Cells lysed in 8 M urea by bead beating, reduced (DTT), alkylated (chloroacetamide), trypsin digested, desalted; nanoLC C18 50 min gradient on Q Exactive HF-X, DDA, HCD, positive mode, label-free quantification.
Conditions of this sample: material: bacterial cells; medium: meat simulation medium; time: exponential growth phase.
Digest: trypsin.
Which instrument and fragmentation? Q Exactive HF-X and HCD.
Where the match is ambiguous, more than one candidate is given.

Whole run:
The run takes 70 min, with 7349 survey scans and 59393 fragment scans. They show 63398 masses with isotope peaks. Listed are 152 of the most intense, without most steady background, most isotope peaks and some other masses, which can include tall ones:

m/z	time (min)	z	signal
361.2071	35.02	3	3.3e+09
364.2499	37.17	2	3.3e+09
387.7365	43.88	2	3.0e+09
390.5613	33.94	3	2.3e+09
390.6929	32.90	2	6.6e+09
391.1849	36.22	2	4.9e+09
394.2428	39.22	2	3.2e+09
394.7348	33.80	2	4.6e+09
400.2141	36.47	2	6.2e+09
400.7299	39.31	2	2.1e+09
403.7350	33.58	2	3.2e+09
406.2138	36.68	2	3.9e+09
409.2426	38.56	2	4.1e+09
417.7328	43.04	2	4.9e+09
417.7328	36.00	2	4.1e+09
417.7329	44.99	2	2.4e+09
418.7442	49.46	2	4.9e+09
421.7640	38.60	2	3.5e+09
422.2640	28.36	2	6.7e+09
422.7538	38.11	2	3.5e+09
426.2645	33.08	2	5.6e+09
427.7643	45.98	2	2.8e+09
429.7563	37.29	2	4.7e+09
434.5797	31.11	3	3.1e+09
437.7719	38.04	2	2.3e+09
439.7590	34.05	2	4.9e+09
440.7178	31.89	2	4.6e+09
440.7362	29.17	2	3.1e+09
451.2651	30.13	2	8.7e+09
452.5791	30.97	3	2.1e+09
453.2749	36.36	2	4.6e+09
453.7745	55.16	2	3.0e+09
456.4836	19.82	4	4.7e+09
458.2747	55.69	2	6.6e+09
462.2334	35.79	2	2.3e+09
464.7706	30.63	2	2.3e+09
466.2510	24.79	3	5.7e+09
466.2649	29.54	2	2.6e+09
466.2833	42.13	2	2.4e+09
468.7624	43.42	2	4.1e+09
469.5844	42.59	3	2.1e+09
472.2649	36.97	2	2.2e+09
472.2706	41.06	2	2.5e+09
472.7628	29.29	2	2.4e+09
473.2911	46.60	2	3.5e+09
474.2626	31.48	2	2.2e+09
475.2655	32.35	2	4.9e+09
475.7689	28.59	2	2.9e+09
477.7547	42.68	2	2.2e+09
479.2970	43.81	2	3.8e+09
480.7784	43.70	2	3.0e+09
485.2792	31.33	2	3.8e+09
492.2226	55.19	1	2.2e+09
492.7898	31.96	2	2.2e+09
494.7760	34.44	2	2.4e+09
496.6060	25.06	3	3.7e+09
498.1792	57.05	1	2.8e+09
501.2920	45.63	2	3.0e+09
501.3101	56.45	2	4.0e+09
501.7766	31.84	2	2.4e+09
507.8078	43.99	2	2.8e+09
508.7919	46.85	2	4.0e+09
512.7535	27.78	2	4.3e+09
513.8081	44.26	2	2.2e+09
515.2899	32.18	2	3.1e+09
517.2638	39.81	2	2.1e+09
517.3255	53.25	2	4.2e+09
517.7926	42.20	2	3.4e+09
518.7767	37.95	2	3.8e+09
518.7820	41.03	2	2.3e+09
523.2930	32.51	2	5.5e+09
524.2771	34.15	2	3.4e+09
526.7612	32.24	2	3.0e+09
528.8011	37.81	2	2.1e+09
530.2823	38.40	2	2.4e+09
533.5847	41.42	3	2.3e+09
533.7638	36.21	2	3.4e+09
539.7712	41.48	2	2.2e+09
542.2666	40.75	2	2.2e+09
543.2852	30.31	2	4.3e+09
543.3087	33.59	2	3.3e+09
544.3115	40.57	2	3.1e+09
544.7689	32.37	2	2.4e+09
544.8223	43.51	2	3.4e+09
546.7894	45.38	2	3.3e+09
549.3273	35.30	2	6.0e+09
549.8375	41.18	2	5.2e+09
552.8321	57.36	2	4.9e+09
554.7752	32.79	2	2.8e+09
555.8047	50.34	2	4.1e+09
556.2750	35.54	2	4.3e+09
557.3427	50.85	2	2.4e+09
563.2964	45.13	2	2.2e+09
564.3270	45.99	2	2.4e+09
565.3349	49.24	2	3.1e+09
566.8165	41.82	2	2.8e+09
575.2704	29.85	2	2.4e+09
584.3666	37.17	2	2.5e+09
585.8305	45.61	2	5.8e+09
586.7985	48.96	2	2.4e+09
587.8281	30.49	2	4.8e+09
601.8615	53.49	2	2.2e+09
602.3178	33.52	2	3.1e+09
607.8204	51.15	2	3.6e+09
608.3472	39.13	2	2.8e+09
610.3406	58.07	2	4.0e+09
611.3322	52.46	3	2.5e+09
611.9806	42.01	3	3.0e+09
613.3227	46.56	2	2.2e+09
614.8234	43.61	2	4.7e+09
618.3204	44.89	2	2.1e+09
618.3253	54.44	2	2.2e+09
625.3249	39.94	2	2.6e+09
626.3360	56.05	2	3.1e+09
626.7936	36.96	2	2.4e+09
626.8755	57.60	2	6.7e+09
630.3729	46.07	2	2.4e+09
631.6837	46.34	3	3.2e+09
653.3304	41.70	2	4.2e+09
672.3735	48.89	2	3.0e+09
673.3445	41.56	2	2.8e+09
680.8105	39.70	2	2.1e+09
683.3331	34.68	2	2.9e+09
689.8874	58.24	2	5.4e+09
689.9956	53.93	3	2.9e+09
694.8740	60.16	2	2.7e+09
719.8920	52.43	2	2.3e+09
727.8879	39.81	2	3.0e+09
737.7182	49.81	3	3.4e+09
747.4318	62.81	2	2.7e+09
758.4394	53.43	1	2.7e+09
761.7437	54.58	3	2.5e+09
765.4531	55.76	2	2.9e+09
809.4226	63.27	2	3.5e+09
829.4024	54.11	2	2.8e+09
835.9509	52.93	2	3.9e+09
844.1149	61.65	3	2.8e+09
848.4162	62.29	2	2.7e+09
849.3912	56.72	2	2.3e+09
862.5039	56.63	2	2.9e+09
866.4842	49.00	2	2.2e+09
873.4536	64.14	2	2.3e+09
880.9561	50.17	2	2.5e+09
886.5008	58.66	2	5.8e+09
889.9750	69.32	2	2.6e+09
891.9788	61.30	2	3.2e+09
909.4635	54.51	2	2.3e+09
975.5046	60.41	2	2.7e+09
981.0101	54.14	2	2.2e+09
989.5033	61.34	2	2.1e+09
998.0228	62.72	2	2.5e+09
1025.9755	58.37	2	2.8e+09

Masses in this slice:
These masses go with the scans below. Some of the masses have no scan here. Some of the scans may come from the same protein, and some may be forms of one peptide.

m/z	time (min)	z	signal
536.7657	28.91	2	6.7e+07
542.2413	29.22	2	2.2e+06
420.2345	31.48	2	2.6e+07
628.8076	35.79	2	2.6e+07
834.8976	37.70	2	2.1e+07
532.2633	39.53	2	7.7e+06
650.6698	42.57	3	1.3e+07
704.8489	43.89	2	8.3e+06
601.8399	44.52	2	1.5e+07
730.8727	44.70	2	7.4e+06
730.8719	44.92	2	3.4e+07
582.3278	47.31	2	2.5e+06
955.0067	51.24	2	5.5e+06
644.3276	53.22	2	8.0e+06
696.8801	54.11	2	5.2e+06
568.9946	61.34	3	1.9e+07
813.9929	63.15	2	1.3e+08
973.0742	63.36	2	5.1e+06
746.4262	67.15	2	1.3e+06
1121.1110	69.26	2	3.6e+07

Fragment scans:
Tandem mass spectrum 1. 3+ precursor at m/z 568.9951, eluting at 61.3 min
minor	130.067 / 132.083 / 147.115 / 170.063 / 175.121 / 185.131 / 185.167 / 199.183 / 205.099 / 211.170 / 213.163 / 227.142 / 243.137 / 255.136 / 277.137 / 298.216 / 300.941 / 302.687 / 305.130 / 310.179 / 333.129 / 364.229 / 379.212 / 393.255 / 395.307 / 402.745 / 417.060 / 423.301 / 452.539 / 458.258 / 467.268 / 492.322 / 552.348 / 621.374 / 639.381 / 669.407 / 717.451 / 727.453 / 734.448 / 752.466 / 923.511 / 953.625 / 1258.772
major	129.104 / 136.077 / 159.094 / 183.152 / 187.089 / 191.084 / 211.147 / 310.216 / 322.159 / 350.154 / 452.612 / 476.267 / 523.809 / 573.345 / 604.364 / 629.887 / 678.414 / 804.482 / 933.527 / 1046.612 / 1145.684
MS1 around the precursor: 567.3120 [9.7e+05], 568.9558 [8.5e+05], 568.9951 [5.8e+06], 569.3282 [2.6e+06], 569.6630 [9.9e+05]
Sequence: YWPLVLESIKPFGR
Reliability: 0.98
Also possible: n/a
From: Zinc-type alcohol dehydrogenase-like protein (C122C_1224, A0ABM9V0I3)
Ions assigned: [(678.414, "y12++"), (322.159, "a2"), (136.077, "Imm-Y"), (211.147, "int PL"), (476.267, "y4"), (573.345, "y10++"), (183.152, "int PL-CO"), (350.154, "b2"), (310.216, "int PLV"), (452.612, "y12+++"), (1046.612, "y9"), (933.527, "y8"), (804.482, "y7"), (604.364, "y5"), (629.887, "y11++"), (159.094, "Imm-W"), (523.809, "y9++"), (1145.684, "y10"), (552.348, "int PLVLE"), (185.167, "int LV-CO"), (717.451, "y6"), (423.301, "int PLVL"), (213.163, "int LV"), (639.381, "int PLVLES"), (467.268, "y8++"), (621.374, "y11-NH3++"), (402.745, "y7++"), (175.121, "y1"), (669.407, "y12-H2O++"), (458.258, "y8-H2O++"), (1258.772, "y11"), (243.137, "int LE"), (379.212, "y3"), (205.099, "int FG"), (302.687, "y5++")]

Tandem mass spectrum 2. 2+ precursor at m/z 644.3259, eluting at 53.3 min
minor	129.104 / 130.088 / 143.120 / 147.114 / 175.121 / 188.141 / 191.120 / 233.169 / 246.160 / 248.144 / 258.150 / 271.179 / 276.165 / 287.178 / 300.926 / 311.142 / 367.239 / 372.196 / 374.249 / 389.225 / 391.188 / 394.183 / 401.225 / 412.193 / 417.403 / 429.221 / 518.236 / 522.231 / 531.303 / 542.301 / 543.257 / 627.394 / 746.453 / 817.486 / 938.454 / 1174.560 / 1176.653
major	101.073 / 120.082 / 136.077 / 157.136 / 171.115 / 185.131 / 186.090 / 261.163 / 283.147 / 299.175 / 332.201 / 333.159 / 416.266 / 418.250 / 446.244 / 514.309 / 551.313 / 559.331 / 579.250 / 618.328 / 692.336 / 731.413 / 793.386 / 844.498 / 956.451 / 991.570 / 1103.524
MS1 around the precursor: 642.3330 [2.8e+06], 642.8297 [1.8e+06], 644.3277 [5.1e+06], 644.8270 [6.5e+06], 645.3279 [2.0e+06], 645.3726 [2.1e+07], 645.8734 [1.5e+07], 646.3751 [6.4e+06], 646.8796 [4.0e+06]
Sequence: LAFYTLGMDEK
Reliability: 0.99
Also possible: n/a
From: Recombination protein RecR (recR, A0A9Q3SX27)
Ions assigned: [(120.082, "Imm-F"), (793.386, "y7"), (185.131, "b2"), (157.136, "a2"), (579.250, "y5"), (956.451, "y8"), (1103.524, "y9"), (692.336, "y6"), (136.077, "Imm-Y"), (332.201, "b3"), (258.150, "y2-H2O"), (1174.560, "y10"), (391.188, "y3"), (147.114, "y1"), (543.257, "y9-H2O++"), (129.104, "y1-H2O"), (394.183, "int FYT-H2O"), (130.088, "y1-NH3"), (522.231, "y4"), (412.193, "int FYT")]

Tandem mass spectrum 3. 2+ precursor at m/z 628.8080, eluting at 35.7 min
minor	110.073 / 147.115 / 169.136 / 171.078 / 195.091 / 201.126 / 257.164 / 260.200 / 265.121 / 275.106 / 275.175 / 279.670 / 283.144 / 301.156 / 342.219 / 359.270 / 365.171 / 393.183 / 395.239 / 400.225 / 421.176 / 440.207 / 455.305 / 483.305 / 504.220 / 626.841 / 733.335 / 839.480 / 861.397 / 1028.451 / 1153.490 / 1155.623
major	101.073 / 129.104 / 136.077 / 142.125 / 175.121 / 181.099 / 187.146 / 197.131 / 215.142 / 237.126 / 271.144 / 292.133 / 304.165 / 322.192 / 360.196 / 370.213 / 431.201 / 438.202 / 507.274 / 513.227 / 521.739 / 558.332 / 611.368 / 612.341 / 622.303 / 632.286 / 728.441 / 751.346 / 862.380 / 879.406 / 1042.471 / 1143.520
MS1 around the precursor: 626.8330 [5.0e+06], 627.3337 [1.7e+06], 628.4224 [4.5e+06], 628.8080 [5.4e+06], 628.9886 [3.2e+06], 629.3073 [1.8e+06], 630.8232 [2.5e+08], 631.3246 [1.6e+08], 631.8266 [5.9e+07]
Sequence: ITYQEDGQFR
Reliability: 0.99
Also possible: n/a
From: Zinc-type alcohol dehydrogenase-like protein (C122C_1224, A0ABM9V0I3)
Ions assigned: [(136.077, "Imm-Y"), (751.346, "y6"), (1042.471, "y8"), (879.406, "y7"), (187.146, "a2"), (507.274, "y4"), (215.142, "b2"), (622.303, "y5"), (175.121, "y1"), (292.133, "int YQ"), (1143.520, "y9"), (237.126, "int TY-CO"), (862.380, "y7-NH3"), (197.131, "b2-H2O"), (431.201, "y7-H2O++"), (101.073, "Imm-Q"), (360.196, "b3-H2O"), (521.739, "y8++"), (322.192, "y2"), (513.227, "y8-NH3++"), (265.121, "int TY"), (861.397, "y7-H2O"), (393.183, "int TYQ"), (440.207, "y7++"), (733.335, "y6-H2O"), (421.176, "int YQE")]

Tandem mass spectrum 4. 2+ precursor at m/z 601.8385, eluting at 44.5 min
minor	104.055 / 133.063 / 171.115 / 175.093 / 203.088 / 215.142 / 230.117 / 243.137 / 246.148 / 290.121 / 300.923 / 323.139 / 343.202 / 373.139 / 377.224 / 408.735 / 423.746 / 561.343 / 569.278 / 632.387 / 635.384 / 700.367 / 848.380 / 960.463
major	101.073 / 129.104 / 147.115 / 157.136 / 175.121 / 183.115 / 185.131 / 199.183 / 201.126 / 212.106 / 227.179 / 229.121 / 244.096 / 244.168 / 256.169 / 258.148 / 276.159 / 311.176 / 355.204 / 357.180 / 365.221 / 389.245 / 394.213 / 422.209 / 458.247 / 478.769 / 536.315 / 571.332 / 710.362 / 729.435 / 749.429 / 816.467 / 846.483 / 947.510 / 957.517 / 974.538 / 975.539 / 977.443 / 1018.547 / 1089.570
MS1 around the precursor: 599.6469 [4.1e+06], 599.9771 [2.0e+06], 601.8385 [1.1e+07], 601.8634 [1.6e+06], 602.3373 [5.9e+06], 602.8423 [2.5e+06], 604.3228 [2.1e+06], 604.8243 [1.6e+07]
Sequence: IDQPNVFIEK
Reliability: 0.90
Also possible: n/a
From: Zinc-type alcohol dehydrogenase-like protein (C122C_1224, A0ABM9V0I3)
Ions assigned: [(846.483, "y7"), (101.073, "Imm-Q"), (229.121, "b2"), (536.315, "y4"), (478.769, "y8-H2O++"), (201.126, "a2"), (1089.570, "y9"), (311.176, "int PNV"), (957.517, "y8-NH3"), (458.247, "int PNVF"), (147.115, "y1"), (129.104, "y1-H2O"), (357.180, "b3"), (389.245, "y3"), (571.332, "int PNVFI"), (276.159, "y2"), (974.538, "y8"), (258.148, "y2-H2O"), (749.429, "y6"), (423.746, "y7++"), (635.384, "y5")]

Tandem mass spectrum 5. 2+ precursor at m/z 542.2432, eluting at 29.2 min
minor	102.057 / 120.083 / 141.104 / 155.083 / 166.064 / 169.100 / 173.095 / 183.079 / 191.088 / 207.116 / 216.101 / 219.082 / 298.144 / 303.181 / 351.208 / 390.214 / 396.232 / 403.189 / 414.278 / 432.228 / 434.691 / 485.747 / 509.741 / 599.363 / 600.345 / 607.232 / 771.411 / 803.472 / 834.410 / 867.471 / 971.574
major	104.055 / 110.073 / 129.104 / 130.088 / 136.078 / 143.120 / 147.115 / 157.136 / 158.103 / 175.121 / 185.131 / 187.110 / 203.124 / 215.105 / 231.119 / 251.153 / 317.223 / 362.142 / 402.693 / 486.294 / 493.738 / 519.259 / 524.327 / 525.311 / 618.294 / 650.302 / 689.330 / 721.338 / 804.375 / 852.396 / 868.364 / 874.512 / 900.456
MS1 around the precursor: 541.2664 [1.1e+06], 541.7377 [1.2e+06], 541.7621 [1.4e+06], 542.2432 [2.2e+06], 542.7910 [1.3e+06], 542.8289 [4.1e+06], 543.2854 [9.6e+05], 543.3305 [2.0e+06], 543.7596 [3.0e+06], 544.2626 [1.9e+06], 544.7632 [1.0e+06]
Sequence: DVM[+15.9949]AMENTR as its M+1 isotope
Reliability: 0.99
Also possible: n/a
From: Recombination protein RecR (recR, A0A9Q3SX27)
Ions assigned: [(187.110, "a2"), (721.338, "y6"), (650.302, "y5"), (175.121, "y1"), (519.259, "y4"), (362.142, "b3"), (215.105, "b2"), (804.375, "y7-CH4SO"), (402.693, "y7-CH4SO++"), (104.055, "Imm-M"), (102.057, "Imm-E"), (390.214, "y3"), (509.741, "parent-CH4SO++"), (434.691, "y7++"), (298.144, "b3-CH4SO")]

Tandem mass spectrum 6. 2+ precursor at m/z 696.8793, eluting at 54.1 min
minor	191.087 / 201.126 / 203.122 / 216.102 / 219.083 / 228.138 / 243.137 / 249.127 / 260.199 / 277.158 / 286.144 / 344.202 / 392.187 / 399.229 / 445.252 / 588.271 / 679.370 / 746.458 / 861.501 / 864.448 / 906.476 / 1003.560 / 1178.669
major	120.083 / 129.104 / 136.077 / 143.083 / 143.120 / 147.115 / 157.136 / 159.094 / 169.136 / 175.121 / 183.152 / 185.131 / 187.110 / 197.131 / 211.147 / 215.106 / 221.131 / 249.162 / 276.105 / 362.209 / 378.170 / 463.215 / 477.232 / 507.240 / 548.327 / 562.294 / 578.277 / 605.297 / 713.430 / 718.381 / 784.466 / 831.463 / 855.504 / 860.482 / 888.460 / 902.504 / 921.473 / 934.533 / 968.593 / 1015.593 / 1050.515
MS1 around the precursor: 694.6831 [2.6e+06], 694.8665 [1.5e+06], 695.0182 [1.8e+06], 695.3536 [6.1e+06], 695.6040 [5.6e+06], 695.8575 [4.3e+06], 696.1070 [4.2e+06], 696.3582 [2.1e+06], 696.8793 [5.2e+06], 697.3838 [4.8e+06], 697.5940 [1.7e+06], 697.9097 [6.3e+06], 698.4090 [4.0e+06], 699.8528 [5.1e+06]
Sequence: VDYIAILQDTNK
Reliability: 0.99
Also possible: n/a
From: Zinc-type alcohol dehydrogenase-like protein (C122C_1224, A0ABM9V0I3)
Ions assigned: [(136.077, "Imm-Y"), (902.504, "y8"), (378.170, "b3"), (831.463, "y7"), (718.381, "y6"), (129.104, "y1-H2O"), (215.106, "b2"), (605.297, "y5"), (147.115, "y1"), (1015.593, "y9"), (477.232, "y4"), (362.209, "y3"), (562.294, "b5"), (187.110, "a2"), (392.187, "int DYI"), (344.202, "y3-H2O"), (588.271, "y5-NH3"), (1178.669, "y10")]

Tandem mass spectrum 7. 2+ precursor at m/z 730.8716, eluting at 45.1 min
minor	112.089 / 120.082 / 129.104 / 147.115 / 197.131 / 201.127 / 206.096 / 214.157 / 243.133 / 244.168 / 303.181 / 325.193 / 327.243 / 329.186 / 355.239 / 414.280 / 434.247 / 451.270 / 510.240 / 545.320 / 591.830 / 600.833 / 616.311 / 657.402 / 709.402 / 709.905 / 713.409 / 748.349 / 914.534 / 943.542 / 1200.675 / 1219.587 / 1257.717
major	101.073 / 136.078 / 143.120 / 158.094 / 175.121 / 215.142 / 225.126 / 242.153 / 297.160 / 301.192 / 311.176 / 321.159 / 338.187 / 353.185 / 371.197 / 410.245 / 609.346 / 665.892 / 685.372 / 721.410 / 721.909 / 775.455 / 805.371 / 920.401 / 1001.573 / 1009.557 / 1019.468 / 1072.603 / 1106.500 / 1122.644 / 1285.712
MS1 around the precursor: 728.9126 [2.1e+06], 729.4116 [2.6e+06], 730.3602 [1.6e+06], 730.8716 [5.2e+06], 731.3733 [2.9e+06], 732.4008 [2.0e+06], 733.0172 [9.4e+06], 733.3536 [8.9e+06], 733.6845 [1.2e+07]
Sequence: AGILSVN[+0.9840]GGQMEGAR
Reliability: 0.99
Also possible: n/a
From: Amino acid ABC transporter permease (C122C_1641, A0A9Q3SYB1)
Ions assigned: [(175.121, "y1"), (920.401, "y9"), (242.153, "b3"), (1106.500, "y11"), (1019.468, "y10"), (805.371, "y8"), (101.073, "a2"), (158.094, "y1-NH3"), (1219.587, "y12"), (327.243, "a4"), (303.181, "y3"), (355.239, "b4"), (748.349, "y7"), (112.089, "Imm-R-NH3"), (510.240, "y10++"), (214.157, "a3")]

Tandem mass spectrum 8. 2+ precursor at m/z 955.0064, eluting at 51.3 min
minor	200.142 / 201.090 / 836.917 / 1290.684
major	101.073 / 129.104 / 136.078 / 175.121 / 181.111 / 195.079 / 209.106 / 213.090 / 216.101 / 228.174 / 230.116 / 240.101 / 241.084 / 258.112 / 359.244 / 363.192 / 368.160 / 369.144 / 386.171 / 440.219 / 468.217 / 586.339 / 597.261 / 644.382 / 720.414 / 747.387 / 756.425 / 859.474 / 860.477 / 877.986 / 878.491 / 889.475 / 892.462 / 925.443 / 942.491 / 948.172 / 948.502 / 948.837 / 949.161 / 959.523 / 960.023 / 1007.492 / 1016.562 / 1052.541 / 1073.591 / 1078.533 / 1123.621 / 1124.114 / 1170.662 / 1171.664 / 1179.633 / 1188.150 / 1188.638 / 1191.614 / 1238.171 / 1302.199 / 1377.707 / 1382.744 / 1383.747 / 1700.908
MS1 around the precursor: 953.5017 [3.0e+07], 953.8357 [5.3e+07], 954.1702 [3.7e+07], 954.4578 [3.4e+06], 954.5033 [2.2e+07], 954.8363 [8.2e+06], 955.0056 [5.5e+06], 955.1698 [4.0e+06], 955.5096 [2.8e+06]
Sequence: none found

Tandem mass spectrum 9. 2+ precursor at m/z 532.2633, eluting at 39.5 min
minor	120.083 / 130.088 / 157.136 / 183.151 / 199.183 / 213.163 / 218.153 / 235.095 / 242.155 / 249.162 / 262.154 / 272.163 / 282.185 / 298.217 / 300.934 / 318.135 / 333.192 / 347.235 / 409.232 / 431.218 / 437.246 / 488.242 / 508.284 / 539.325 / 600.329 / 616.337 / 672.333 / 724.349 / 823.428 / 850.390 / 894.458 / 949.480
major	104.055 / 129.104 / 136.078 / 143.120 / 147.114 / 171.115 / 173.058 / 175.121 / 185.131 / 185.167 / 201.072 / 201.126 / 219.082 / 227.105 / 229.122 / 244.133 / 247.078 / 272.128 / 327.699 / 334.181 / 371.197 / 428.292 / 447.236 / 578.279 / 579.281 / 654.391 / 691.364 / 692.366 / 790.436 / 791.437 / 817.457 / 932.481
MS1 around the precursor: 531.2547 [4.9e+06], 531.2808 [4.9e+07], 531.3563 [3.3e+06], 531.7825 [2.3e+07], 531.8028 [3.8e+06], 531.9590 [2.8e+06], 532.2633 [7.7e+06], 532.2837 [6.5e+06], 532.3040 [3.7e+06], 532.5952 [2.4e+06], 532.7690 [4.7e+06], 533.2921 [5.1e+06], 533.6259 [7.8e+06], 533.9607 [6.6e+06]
Sequence: MDYPEPIAK
Reliability: 0.90
Also possible: n/a
From: Recombination protein RecR (recR, A0A9Q3SX27)
Ions assigned: [(136.078, "Imm-Y"), (654.391, "y6"), (247.078, "b2"), (428.292, "y4"), (129.104, "y1-H2O"), (104.055, "Imm-M"), (201.126, "y2-NH3"), (817.457, "y7"), (932.481, "y8"), (219.082, "a2"), (327.699, "y6++"), (147.114, "y1"), (218.153, "y2"), (409.232, "y7++"), (508.284, "int PEPIA"), (437.246, "int PEPI"), (282.185, "int PIA"), (539.325, "y5-H2O"), (130.088, "y1-NH3")]

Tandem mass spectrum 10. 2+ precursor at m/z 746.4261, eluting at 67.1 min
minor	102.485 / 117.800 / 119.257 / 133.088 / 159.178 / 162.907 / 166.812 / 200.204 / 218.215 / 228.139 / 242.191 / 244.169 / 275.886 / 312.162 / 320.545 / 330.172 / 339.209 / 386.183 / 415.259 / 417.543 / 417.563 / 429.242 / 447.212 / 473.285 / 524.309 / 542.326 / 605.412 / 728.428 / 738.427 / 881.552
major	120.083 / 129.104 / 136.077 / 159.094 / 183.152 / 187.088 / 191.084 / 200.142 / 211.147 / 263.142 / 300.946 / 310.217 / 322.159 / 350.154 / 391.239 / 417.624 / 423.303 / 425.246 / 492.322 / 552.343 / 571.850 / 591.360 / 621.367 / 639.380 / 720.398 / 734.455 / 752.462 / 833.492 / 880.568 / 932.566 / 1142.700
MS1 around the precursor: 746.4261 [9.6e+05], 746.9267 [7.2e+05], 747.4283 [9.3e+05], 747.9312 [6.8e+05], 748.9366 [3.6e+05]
Relative to scan 1, the neutral mass is about 213.13 Da lighter. Recurring here: that scan's b2. Shifted by that mass: scan 1's y4 to 263.142 (y2 here), y5 to 391.239 (y3 here), y7 to 591.360 (y5 here), y8 to 720.398 (y6 here), y9 to 833.492 (y7 here).
Sequence: YWPLVLESIKPF
Reliability: 0.99
Also possible: n/a
From: Zinc-type alcohol dehydrogenase-like protein (C122C_1224, A0ABM9V0I3)
Ions assigned: [(263.142, "y2"), (322.159, "a2"), (350.154, "b2"), (136.077, "Imm-Y"), (211.147, "int PL"), (1142.700, "y10"), (310.217, "int PLV"), (183.152, "int PL-CO"), (571.850, "y10++"), (391.239, "y3"), (932.566, "y8"), (833.492, "y7"), (552.343, "int PLVLE"), (159.094, "Imm-W"), (639.380, "int PLVLES"), (591.360, "y5"), (720.398, "y6"), (120.083, "Imm-F"), (423.303, "int PLVL"), (330.172, "int LES"), (447.212, "b3"), (429.242, "int VLES"), (242.191, "int IK")]

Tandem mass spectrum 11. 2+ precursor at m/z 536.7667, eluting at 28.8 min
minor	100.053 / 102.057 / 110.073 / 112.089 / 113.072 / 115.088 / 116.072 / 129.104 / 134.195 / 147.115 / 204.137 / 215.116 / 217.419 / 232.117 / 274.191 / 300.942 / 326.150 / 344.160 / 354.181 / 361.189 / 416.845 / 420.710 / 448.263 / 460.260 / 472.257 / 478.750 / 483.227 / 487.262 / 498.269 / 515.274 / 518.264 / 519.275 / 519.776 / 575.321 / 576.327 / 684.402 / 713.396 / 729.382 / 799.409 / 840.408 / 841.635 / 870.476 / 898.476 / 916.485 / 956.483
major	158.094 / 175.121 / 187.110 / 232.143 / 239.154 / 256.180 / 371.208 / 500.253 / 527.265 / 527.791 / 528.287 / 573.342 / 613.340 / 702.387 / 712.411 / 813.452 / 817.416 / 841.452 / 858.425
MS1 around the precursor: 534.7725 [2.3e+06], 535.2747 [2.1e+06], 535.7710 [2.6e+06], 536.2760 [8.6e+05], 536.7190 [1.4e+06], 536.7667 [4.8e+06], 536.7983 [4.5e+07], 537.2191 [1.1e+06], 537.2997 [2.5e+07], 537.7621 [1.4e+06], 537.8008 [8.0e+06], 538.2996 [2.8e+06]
Sequence: DVESGHMIGK
Reliability: 0.90
Also possible: n/a
From: Zinc-type alcohol dehydrogenase-like protein (C122C_1224, A0ABM9V0I3)
Ions assigned: [(187.110, "a2"), (858.425, "y8"), (204.137, "y2"), (729.382, "y7"), (129.104, "y1-H2O"), (102.057, "Imm-E"), (420.710, "y8-H2O++"), (840.408, "y8-H2O"), (110.073, "Imm-H"), (448.263, "y4"), (147.115, "y1")]
Looks chimeric with: VRDELVEGR (2+), giving y1 175.121, y2 232.143, b2 256.180, y3 361.189, b3 371.208, y4 460.260, b4 500.253, y5 573.342, b5 613.340, y6 702.387, b6 712.411, y7 817.416, b7 841.452, b8 898.476

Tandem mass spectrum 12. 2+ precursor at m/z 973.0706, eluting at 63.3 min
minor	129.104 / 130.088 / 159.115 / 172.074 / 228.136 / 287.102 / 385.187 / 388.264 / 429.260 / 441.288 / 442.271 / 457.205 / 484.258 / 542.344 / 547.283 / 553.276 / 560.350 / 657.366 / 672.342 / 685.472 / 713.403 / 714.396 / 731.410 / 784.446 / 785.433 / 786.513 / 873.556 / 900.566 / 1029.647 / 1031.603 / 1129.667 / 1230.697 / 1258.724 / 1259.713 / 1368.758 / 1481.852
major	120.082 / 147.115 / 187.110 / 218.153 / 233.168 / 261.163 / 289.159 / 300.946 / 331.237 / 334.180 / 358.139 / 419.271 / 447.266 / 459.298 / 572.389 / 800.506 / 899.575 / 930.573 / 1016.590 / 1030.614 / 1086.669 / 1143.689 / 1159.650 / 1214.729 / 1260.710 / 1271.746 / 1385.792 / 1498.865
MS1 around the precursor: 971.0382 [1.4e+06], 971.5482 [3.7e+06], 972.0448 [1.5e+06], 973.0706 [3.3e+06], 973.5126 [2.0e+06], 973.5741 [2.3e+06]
Sequence: SVFILNGAGGVGSTLIQLAK
Reliability: 0.99
Also possible: n/a
From: a variant or close relative of Zinc-type alcohol dehydrogenase-like protein (C122C_1224, A0ABM9V0I3)
Ions assigned: [(334.180, "b3"), (1143.689, "y12"), (930.573, "y9"), (447.266, "b4"), (1385.792, "y15"), (1271.746, "y14"), (120.082, "Imm-F"), (459.298, "y4"), (1498.865, "y16"), (187.110, "b2"), (1086.669, "y11"), (1214.729, "y13"), (261.163, "int FI"), (218.153, "y2"), (419.271, "a4"), (331.237, "y3"), (233.168, "int FI-CO"), (147.115, "y1"), (572.389, "y5"), (1029.647, "y10"), (172.074, "int NG"), (542.344, "b5-H2O"), (685.472, "y6"), (429.260, "b4-H2O"), (714.396, "b7-NH3"), (560.350, "b5"), (159.115, "a2"), (1368.758, "y15-NH3"), (1481.852, "y16-NH3"), (873.556, "y8"), (129.104, "y1-H2O"), (785.433, "b8-NH3"), (442.271, "y4-NH3"), (657.366, "b6-NH3"), (441.288, "y4-H2O"), (786.513, "y7"), (713.403, "b7-H2O"), (784.446, "b8-H2O"), (731.410, "b7"), (130.088, "y1-NH3"), (228.136, "int LN")]

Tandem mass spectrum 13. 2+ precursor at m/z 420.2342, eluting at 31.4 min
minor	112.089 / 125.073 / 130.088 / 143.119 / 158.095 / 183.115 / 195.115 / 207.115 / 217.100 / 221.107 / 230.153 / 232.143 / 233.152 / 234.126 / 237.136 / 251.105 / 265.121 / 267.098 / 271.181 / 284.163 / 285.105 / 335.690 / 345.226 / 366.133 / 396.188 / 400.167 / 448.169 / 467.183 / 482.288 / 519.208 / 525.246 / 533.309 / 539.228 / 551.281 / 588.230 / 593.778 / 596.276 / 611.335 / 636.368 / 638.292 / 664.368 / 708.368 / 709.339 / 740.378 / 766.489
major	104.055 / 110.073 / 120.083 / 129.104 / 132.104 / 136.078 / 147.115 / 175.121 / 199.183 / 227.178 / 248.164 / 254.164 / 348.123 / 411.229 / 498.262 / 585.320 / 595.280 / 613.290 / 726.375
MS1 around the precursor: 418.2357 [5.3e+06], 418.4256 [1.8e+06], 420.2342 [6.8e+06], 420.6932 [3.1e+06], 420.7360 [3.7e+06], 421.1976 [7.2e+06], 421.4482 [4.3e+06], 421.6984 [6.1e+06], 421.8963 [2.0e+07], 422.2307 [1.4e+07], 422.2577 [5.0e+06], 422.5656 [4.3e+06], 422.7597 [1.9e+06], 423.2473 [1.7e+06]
Sequence: LIDSYTK
Reliability: 0.99
Also possible: n/a
From: Recombination protein RecR (recR, A0A9Q3SX27)
Ions assigned: [(199.183, "a2"), (613.290, "y5"), (248.164, "y2"), (726.375, "y6"), (136.078, "Imm-Y"), (498.262, "y4"), (129.104, "y1-H2O"), (147.115, "y1"), (411.229, "y3"), (227.178, "b2"), (348.123, "int DSY-H2O"), (595.280, "y5-H2O"), (130.088, "y1-NH3"), (230.153, "y2-H2O"), (467.183, "int DSYT"), (366.133, "int DSY"), (251.105, "int SY"), (265.121, "int YT"), (708.368, "y6-H2O")]
Looks chimeric with: FNFSHGDHEEHLGR (4+), giving y1 175.121, y2 232.143, y3 345.226, y4 482.288, y5 611.335, y6 740.378

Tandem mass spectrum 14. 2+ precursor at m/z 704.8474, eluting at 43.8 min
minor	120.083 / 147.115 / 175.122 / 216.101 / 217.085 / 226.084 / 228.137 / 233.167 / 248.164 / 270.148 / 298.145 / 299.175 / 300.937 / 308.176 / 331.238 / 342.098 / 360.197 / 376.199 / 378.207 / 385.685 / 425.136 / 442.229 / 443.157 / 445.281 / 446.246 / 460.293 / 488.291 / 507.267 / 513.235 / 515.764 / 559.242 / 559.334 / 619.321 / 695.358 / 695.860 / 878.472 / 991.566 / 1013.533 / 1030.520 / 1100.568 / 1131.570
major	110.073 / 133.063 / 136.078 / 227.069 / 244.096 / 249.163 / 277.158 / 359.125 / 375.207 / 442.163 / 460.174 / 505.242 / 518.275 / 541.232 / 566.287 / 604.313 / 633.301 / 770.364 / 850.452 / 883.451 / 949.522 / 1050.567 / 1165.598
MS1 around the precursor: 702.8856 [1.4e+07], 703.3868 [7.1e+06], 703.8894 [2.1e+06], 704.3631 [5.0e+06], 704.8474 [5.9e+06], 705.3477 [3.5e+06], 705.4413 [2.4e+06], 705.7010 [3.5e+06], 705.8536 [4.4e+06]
Sequence: DQDTVFVVENSR
Reliability: 0.99
Also possible: n/a
From: Recombination protein RecR (recR, A0A9Q3SX27)
Ions assigned: [(850.452, "y7"), (244.096, "b2"), (604.313, "y5"), (442.163, "b4-H2O"), (949.522, "y8"), (1165.598, "y10"), (460.174, "b4"), (505.242, "y4"), (1050.567, "y9"), (359.125, "b3"), (541.232, "b5-H2O"), (227.069, "b2-NH3"), (376.199, "y3"), (175.122, "y1"), (217.085, "int DT"), (342.098, "b3-NH3"), (120.083, "Imm-F"), (226.084, "b2-H2O"), (216.101, "a2"), (559.242, "b5")]
Looks chimeric with: YLTFLHDAGTNR (2+), giving b2 277.158, b3 378.207, y5 518.275, y6 633.301, y7 770.364, y8 883.451, y9 1030.520, y10 1131.570

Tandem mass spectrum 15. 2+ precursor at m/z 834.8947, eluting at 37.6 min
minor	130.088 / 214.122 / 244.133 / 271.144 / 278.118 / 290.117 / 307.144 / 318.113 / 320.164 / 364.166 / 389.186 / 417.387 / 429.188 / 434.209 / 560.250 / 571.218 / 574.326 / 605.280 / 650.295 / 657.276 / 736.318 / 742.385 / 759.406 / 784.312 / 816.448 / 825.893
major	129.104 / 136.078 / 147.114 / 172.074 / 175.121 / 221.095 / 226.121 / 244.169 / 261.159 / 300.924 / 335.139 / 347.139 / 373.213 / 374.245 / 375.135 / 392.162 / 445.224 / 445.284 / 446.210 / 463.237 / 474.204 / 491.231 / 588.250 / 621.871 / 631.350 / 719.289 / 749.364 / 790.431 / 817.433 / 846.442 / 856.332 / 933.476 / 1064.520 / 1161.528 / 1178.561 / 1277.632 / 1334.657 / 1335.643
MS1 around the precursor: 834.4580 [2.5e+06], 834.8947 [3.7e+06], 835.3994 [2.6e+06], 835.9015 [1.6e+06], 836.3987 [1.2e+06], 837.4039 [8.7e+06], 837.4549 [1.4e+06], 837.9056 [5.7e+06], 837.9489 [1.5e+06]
Sequence: GNYGVNMSSQGEALNK
Reliability: 0.99
Also possible: n/a
From: Zinc-type alcohol dehydrogenase-like protein (C122C_1224, A0ABM9V0I3)
Ions assigned: [(1178.561, "y11"), (933.476, "y9"), (136.078, "Imm-Y"), (375.135, "b4-NH3"), (261.159, "y2"), (1064.520, "y10"), (172.074, "b2"), (445.284, "y4"), (1334.657, "y13"), (392.162, "b4"), (846.442, "y8"), (631.350, "y6"), (129.104, "y1-H2O"), (474.204, "b5-NH3"), (463.237, "a5"), (335.139, "b3"), (374.245, "y3"), (588.250, "b6-NH3"), (147.114, "y1"), (491.231, "b5"), (719.289, "b7-NH3"), (1161.528, "y11-NH3"), (1277.632, "y12"), (749.364, "y14++"), (221.095, "int YG"), (759.406, "y7"), (318.113, "b3-NH3"), (271.144, "int GVN"), (244.133, "y2-NH3"), (434.209, "int NYGV"), (364.166, "a4"), (742.385, "y7-NH3"), (130.088, "y1-NH3"), (214.122, "int VN"), (736.318, "b7"), (307.144, "a3"), (574.326, "y5"), (320.164, "int YGV"), (605.280, "b6"), (825.893, "parent-H2O++"), (278.118, "int NY")]

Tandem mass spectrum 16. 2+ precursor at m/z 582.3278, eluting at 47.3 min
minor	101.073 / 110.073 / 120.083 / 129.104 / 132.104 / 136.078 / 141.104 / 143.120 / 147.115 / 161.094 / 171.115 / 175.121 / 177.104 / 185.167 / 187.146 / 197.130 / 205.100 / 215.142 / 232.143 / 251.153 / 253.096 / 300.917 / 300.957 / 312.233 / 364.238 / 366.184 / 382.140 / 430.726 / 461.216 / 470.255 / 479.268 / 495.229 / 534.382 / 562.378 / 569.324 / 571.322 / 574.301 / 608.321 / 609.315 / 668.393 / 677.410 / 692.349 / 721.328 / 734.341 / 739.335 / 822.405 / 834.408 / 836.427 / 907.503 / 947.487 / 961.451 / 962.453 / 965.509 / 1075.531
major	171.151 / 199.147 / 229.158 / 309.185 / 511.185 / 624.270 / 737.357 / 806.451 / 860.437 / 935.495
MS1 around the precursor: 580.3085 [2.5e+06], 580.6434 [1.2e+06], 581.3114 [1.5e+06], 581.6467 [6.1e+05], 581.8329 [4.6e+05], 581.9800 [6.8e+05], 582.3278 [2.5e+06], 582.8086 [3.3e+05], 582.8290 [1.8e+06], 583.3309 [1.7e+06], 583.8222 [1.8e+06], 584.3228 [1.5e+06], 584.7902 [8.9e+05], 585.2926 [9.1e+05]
Sequence: VVILHDEEPL
Reliability: 0.99
Also possible: n/a
From: Zinc-type alcohol dehydrogenase-like protein (C122C_1224, A0ABM9V0I3)
Ions assigned: [(229.158, "y2"), (171.151, "a2"), (935.495, "b8"), (199.147, "b2"), (511.185, "int HDEE"), (806.451, "b7"), (110.073, "Imm-H"), (965.509, "y8"), (834.408, "y7-H2O"), (364.238, "int ILH"), (677.410, "b6"), (312.233, "b3"), (253.096, "int HD"), (562.378, "b5"), (907.503, "a8"), (739.335, "y6"), (382.140, "int HDE"), (721.328, "y6-H2O"), (479.268, "int ILHD"), (947.487, "y8-H2O"), (534.382, "a5"), (251.153, "int LH"), (495.229, "int LHDE"), (132.104, "y1"), (366.184, "int LHD")]

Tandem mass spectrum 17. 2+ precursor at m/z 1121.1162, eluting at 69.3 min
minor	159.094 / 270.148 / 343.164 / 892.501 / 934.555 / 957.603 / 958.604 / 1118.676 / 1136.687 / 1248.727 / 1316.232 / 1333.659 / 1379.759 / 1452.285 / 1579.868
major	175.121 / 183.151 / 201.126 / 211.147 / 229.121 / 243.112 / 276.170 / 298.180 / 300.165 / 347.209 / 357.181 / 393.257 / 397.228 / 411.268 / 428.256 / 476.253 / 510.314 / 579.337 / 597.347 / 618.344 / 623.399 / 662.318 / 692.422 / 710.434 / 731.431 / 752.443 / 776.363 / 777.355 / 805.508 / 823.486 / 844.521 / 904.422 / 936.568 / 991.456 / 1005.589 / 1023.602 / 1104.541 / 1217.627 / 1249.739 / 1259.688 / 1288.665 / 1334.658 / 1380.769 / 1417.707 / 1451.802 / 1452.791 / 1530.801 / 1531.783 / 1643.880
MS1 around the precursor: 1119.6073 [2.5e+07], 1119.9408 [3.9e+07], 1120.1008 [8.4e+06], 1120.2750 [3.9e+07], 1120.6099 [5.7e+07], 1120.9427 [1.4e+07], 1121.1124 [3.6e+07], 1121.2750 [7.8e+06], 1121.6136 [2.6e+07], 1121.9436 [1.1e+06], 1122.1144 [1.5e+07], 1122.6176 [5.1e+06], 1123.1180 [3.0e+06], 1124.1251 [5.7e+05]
Sequence: AN[+0.9840]GLSFAQAMQYIILPQAFR as its M+1 isotope
Reliability: 0.55
Also possible: ANGLSFAQAMQYIILPQAFR as its M+2 isotope (prob. 0.10)
From: Amino acid ABC transporter permease (C122C_1641, A0A9Q3SYB1), if the peptide is right
Ions assigned (best match): [(618.344, "y5"), (357.181, "b4"), (731.431, "y6"), (662.318, "b7"), (175.121, "y1"), (844.521, "y7"), (1380.769, "y11 isotope"), (1249.739, "y10 isotope"), (958.604, "y8 isotope"), (1379.759, "y11"), (957.603, "y8"), (1248.727, "y10")]

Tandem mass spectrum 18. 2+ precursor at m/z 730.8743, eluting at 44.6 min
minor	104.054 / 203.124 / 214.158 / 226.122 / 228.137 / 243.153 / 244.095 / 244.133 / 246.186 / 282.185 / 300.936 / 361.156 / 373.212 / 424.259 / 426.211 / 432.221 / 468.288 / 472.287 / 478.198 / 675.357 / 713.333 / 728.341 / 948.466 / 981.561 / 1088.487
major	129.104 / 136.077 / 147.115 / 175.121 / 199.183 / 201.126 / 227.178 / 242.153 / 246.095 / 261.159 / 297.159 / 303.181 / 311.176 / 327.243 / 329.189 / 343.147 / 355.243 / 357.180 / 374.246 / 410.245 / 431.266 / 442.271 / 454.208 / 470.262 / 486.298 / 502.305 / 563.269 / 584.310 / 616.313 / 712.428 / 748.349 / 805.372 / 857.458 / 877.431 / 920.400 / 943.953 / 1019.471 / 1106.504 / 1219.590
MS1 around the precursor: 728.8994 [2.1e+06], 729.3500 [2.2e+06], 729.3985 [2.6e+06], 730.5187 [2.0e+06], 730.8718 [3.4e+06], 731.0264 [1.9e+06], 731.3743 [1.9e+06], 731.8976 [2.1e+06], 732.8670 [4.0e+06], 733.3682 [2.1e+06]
Same precursor as scan 7 and at about the same time. Recurring here: scan 7's y1, y3, y7, y8, y9, y10, y11 and y12.
Sequence: AGILSVN[+0.9840]GGQMEGAR
Reliability: 0.99
Also possible: n/a
From: Amino acid ABC transporter permease (C122C_1641, A0A9Q3SYB1)
Ions assigned: [(920.400, "y9"), (1106.504, "y11"), (242.153, "b3"), (805.372, "y8"), (1019.471, "y10"), (442.271, "b5"), (1219.590, "y12"), (175.121, "y1"), (199.183, "int IL-CO"), (303.181, "y3"), (201.126, "int LS"), (227.178, "int IL"), (748.349, "y7"), (563.269, "y5"), (424.259, "b5-H2O"), (214.158, "a3"), (432.221, "y4"), (104.054, "Imm-M"), (1088.487, "y11-H2O")]

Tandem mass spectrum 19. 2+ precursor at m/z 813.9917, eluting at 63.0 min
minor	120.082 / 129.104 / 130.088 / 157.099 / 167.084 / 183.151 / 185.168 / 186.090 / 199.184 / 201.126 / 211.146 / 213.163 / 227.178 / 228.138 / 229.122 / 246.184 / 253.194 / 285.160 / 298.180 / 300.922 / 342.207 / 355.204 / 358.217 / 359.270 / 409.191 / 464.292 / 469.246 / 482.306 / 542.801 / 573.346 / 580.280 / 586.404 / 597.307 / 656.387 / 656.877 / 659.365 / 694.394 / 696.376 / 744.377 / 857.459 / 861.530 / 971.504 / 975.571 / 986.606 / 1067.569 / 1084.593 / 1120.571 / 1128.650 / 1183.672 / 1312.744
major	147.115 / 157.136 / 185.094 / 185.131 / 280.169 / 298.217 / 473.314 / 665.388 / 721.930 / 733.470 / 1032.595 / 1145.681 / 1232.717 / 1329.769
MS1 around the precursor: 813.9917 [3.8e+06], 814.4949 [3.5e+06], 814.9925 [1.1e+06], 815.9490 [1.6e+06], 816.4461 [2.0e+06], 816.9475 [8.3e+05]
Sequence: IALPSLGNQFINLVK
Reliability: 0.99
Also possible: n/a
From: Amino acid ABC transporter permease (C122C_1641, A0A9Q3SYB1)
Ions assigned: [(665.388, "y12++"), (185.131, "b2"), (1329.769, "y12"), (1032.595, "y9"), (721.930, "y13++"), (147.115, "y1"), (1232.717, "y11"), (473.314, "y4"), (185.094, "int PS"), (1145.681, "y10"), (298.217, "b3"), (157.136, "a2"), (280.169, "int LPS-H2O"), (733.470, "y6"), (246.184, "y2"), (298.180, "int LPS"), (975.571, "y8"), (129.104, "y1-H2O"), (120.082, "Imm-F"), (586.404, "y5"), (656.877, "y12-NH3++"), (167.084, "int PS-H2O"), (130.088, "y1-NH3"), (157.099, "int PS-CO"), (211.146, "int LP"), (464.292, "b5-H2O"), (359.270, "y3"), (656.387, "y12-H2O++"), (482.306, "b5"), (861.530, "y7"), (183.151, "int LP-CO"), (1128.650, "y10-NH3"), (213.163, "int LV"), (201.126, "int SL"), (597.307, "int PSLGNQ"), (1312.744, "y12-NH3"), (469.246, "int PSLGN"), (573.346, "y10++"), (285.160, "int LGN"), (185.168, "int LV-CO"), (355.204, "int PSLG"), (228.138, "int IN")]

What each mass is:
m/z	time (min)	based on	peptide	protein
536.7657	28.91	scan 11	DVESGHMIGK	Zinc-type alcohol dehydrogenase-like protein (A0ABM9V0I3)
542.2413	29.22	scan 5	DVM[+15.9949]AMENTR as its M+1 isotope	recR
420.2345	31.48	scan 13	LIDSYTK	recR
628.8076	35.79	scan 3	ITYQEDGQFR	Zinc-type alcohol dehydrogenase-like protein (A0ABM9V0I3)
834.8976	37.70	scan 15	GNYGVNMSSQGEALNK	Zinc-type alcohol dehydrogenase-like protein (A0ABM9V0I3)
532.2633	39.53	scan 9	MDYPEPIAK	recR
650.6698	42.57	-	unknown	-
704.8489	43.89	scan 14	DQDTVFVVENSR	recR
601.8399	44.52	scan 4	IDQPNVFIEK	Zinc-type alcohol dehydrogenase-like protein (A0ABM9V0I3)
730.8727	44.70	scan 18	AGILSVN[+0.9840]GGQMEGAR	Amino acid ABC transporter permease (A0A9Q3SYB1)
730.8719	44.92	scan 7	AGILSVN[+0.9840]GGQMEGAR	Amino acid ABC transporter permease (A0A9Q3SYB1)
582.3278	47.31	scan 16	VVILHDEEPL	Zinc-type alcohol dehydrogenase-like protein (A0ABM9V0I3)
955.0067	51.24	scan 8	unknown	-
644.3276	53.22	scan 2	LAFYTLGMDEK	recR
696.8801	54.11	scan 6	VDYIAILQDTNK	Zinc-type alcohol dehydrogenase-like protein (A0ABM9V0I3)
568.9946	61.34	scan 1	YWPLVLESIKPFGR	Zinc-type alcohol dehydrogenase-like protein (A0ABM9V0I3)
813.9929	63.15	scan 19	IALPSLGNQFINLVK	Amino acid ABC transporter permease (A0A9Q3SYB1)
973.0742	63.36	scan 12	SVFILNGAGGVGSTLIQLAK	a variant or close relative of Zinc-type alcohol dehydrogenase-like protein (A0ABM9V0I3)
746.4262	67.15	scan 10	YWPLVLESIKPF	Zinc-type alcohol dehydrogenase-like protein (A0ABM9V0I3)
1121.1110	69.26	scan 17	AN[+0.9840]GLSFAQAMQYIILPQAFR as its M+1 isotope (uncertain)	Amino acid ABC transporter permease (A0A9Q3SYB1), if the peptide is right

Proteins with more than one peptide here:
- Scans 1, 3, 4, 6, 10, 11, 12, 15 and 16: 9 peptides of Zinc-type alcohol dehydrogenase-like protein (C122C_1224, A0ABM9V0I3) or of its close relatives.
- Scans 2, 5, 9, 13 and 14: 5 peptides of Recombination protein RecR (recR, A0A9Q3SX27). These scans cover residues 1-16, 28-38 and 80-100 of its 201 residues.
- Scans 7, 18 and 19: 2 peptides of Amino acid ABC transporter permease (C122C_1641, A0A9Q3SYB1). These scans cover residues 104-118 and 139-153 of its 213 residues. Scan 17 may belong here too.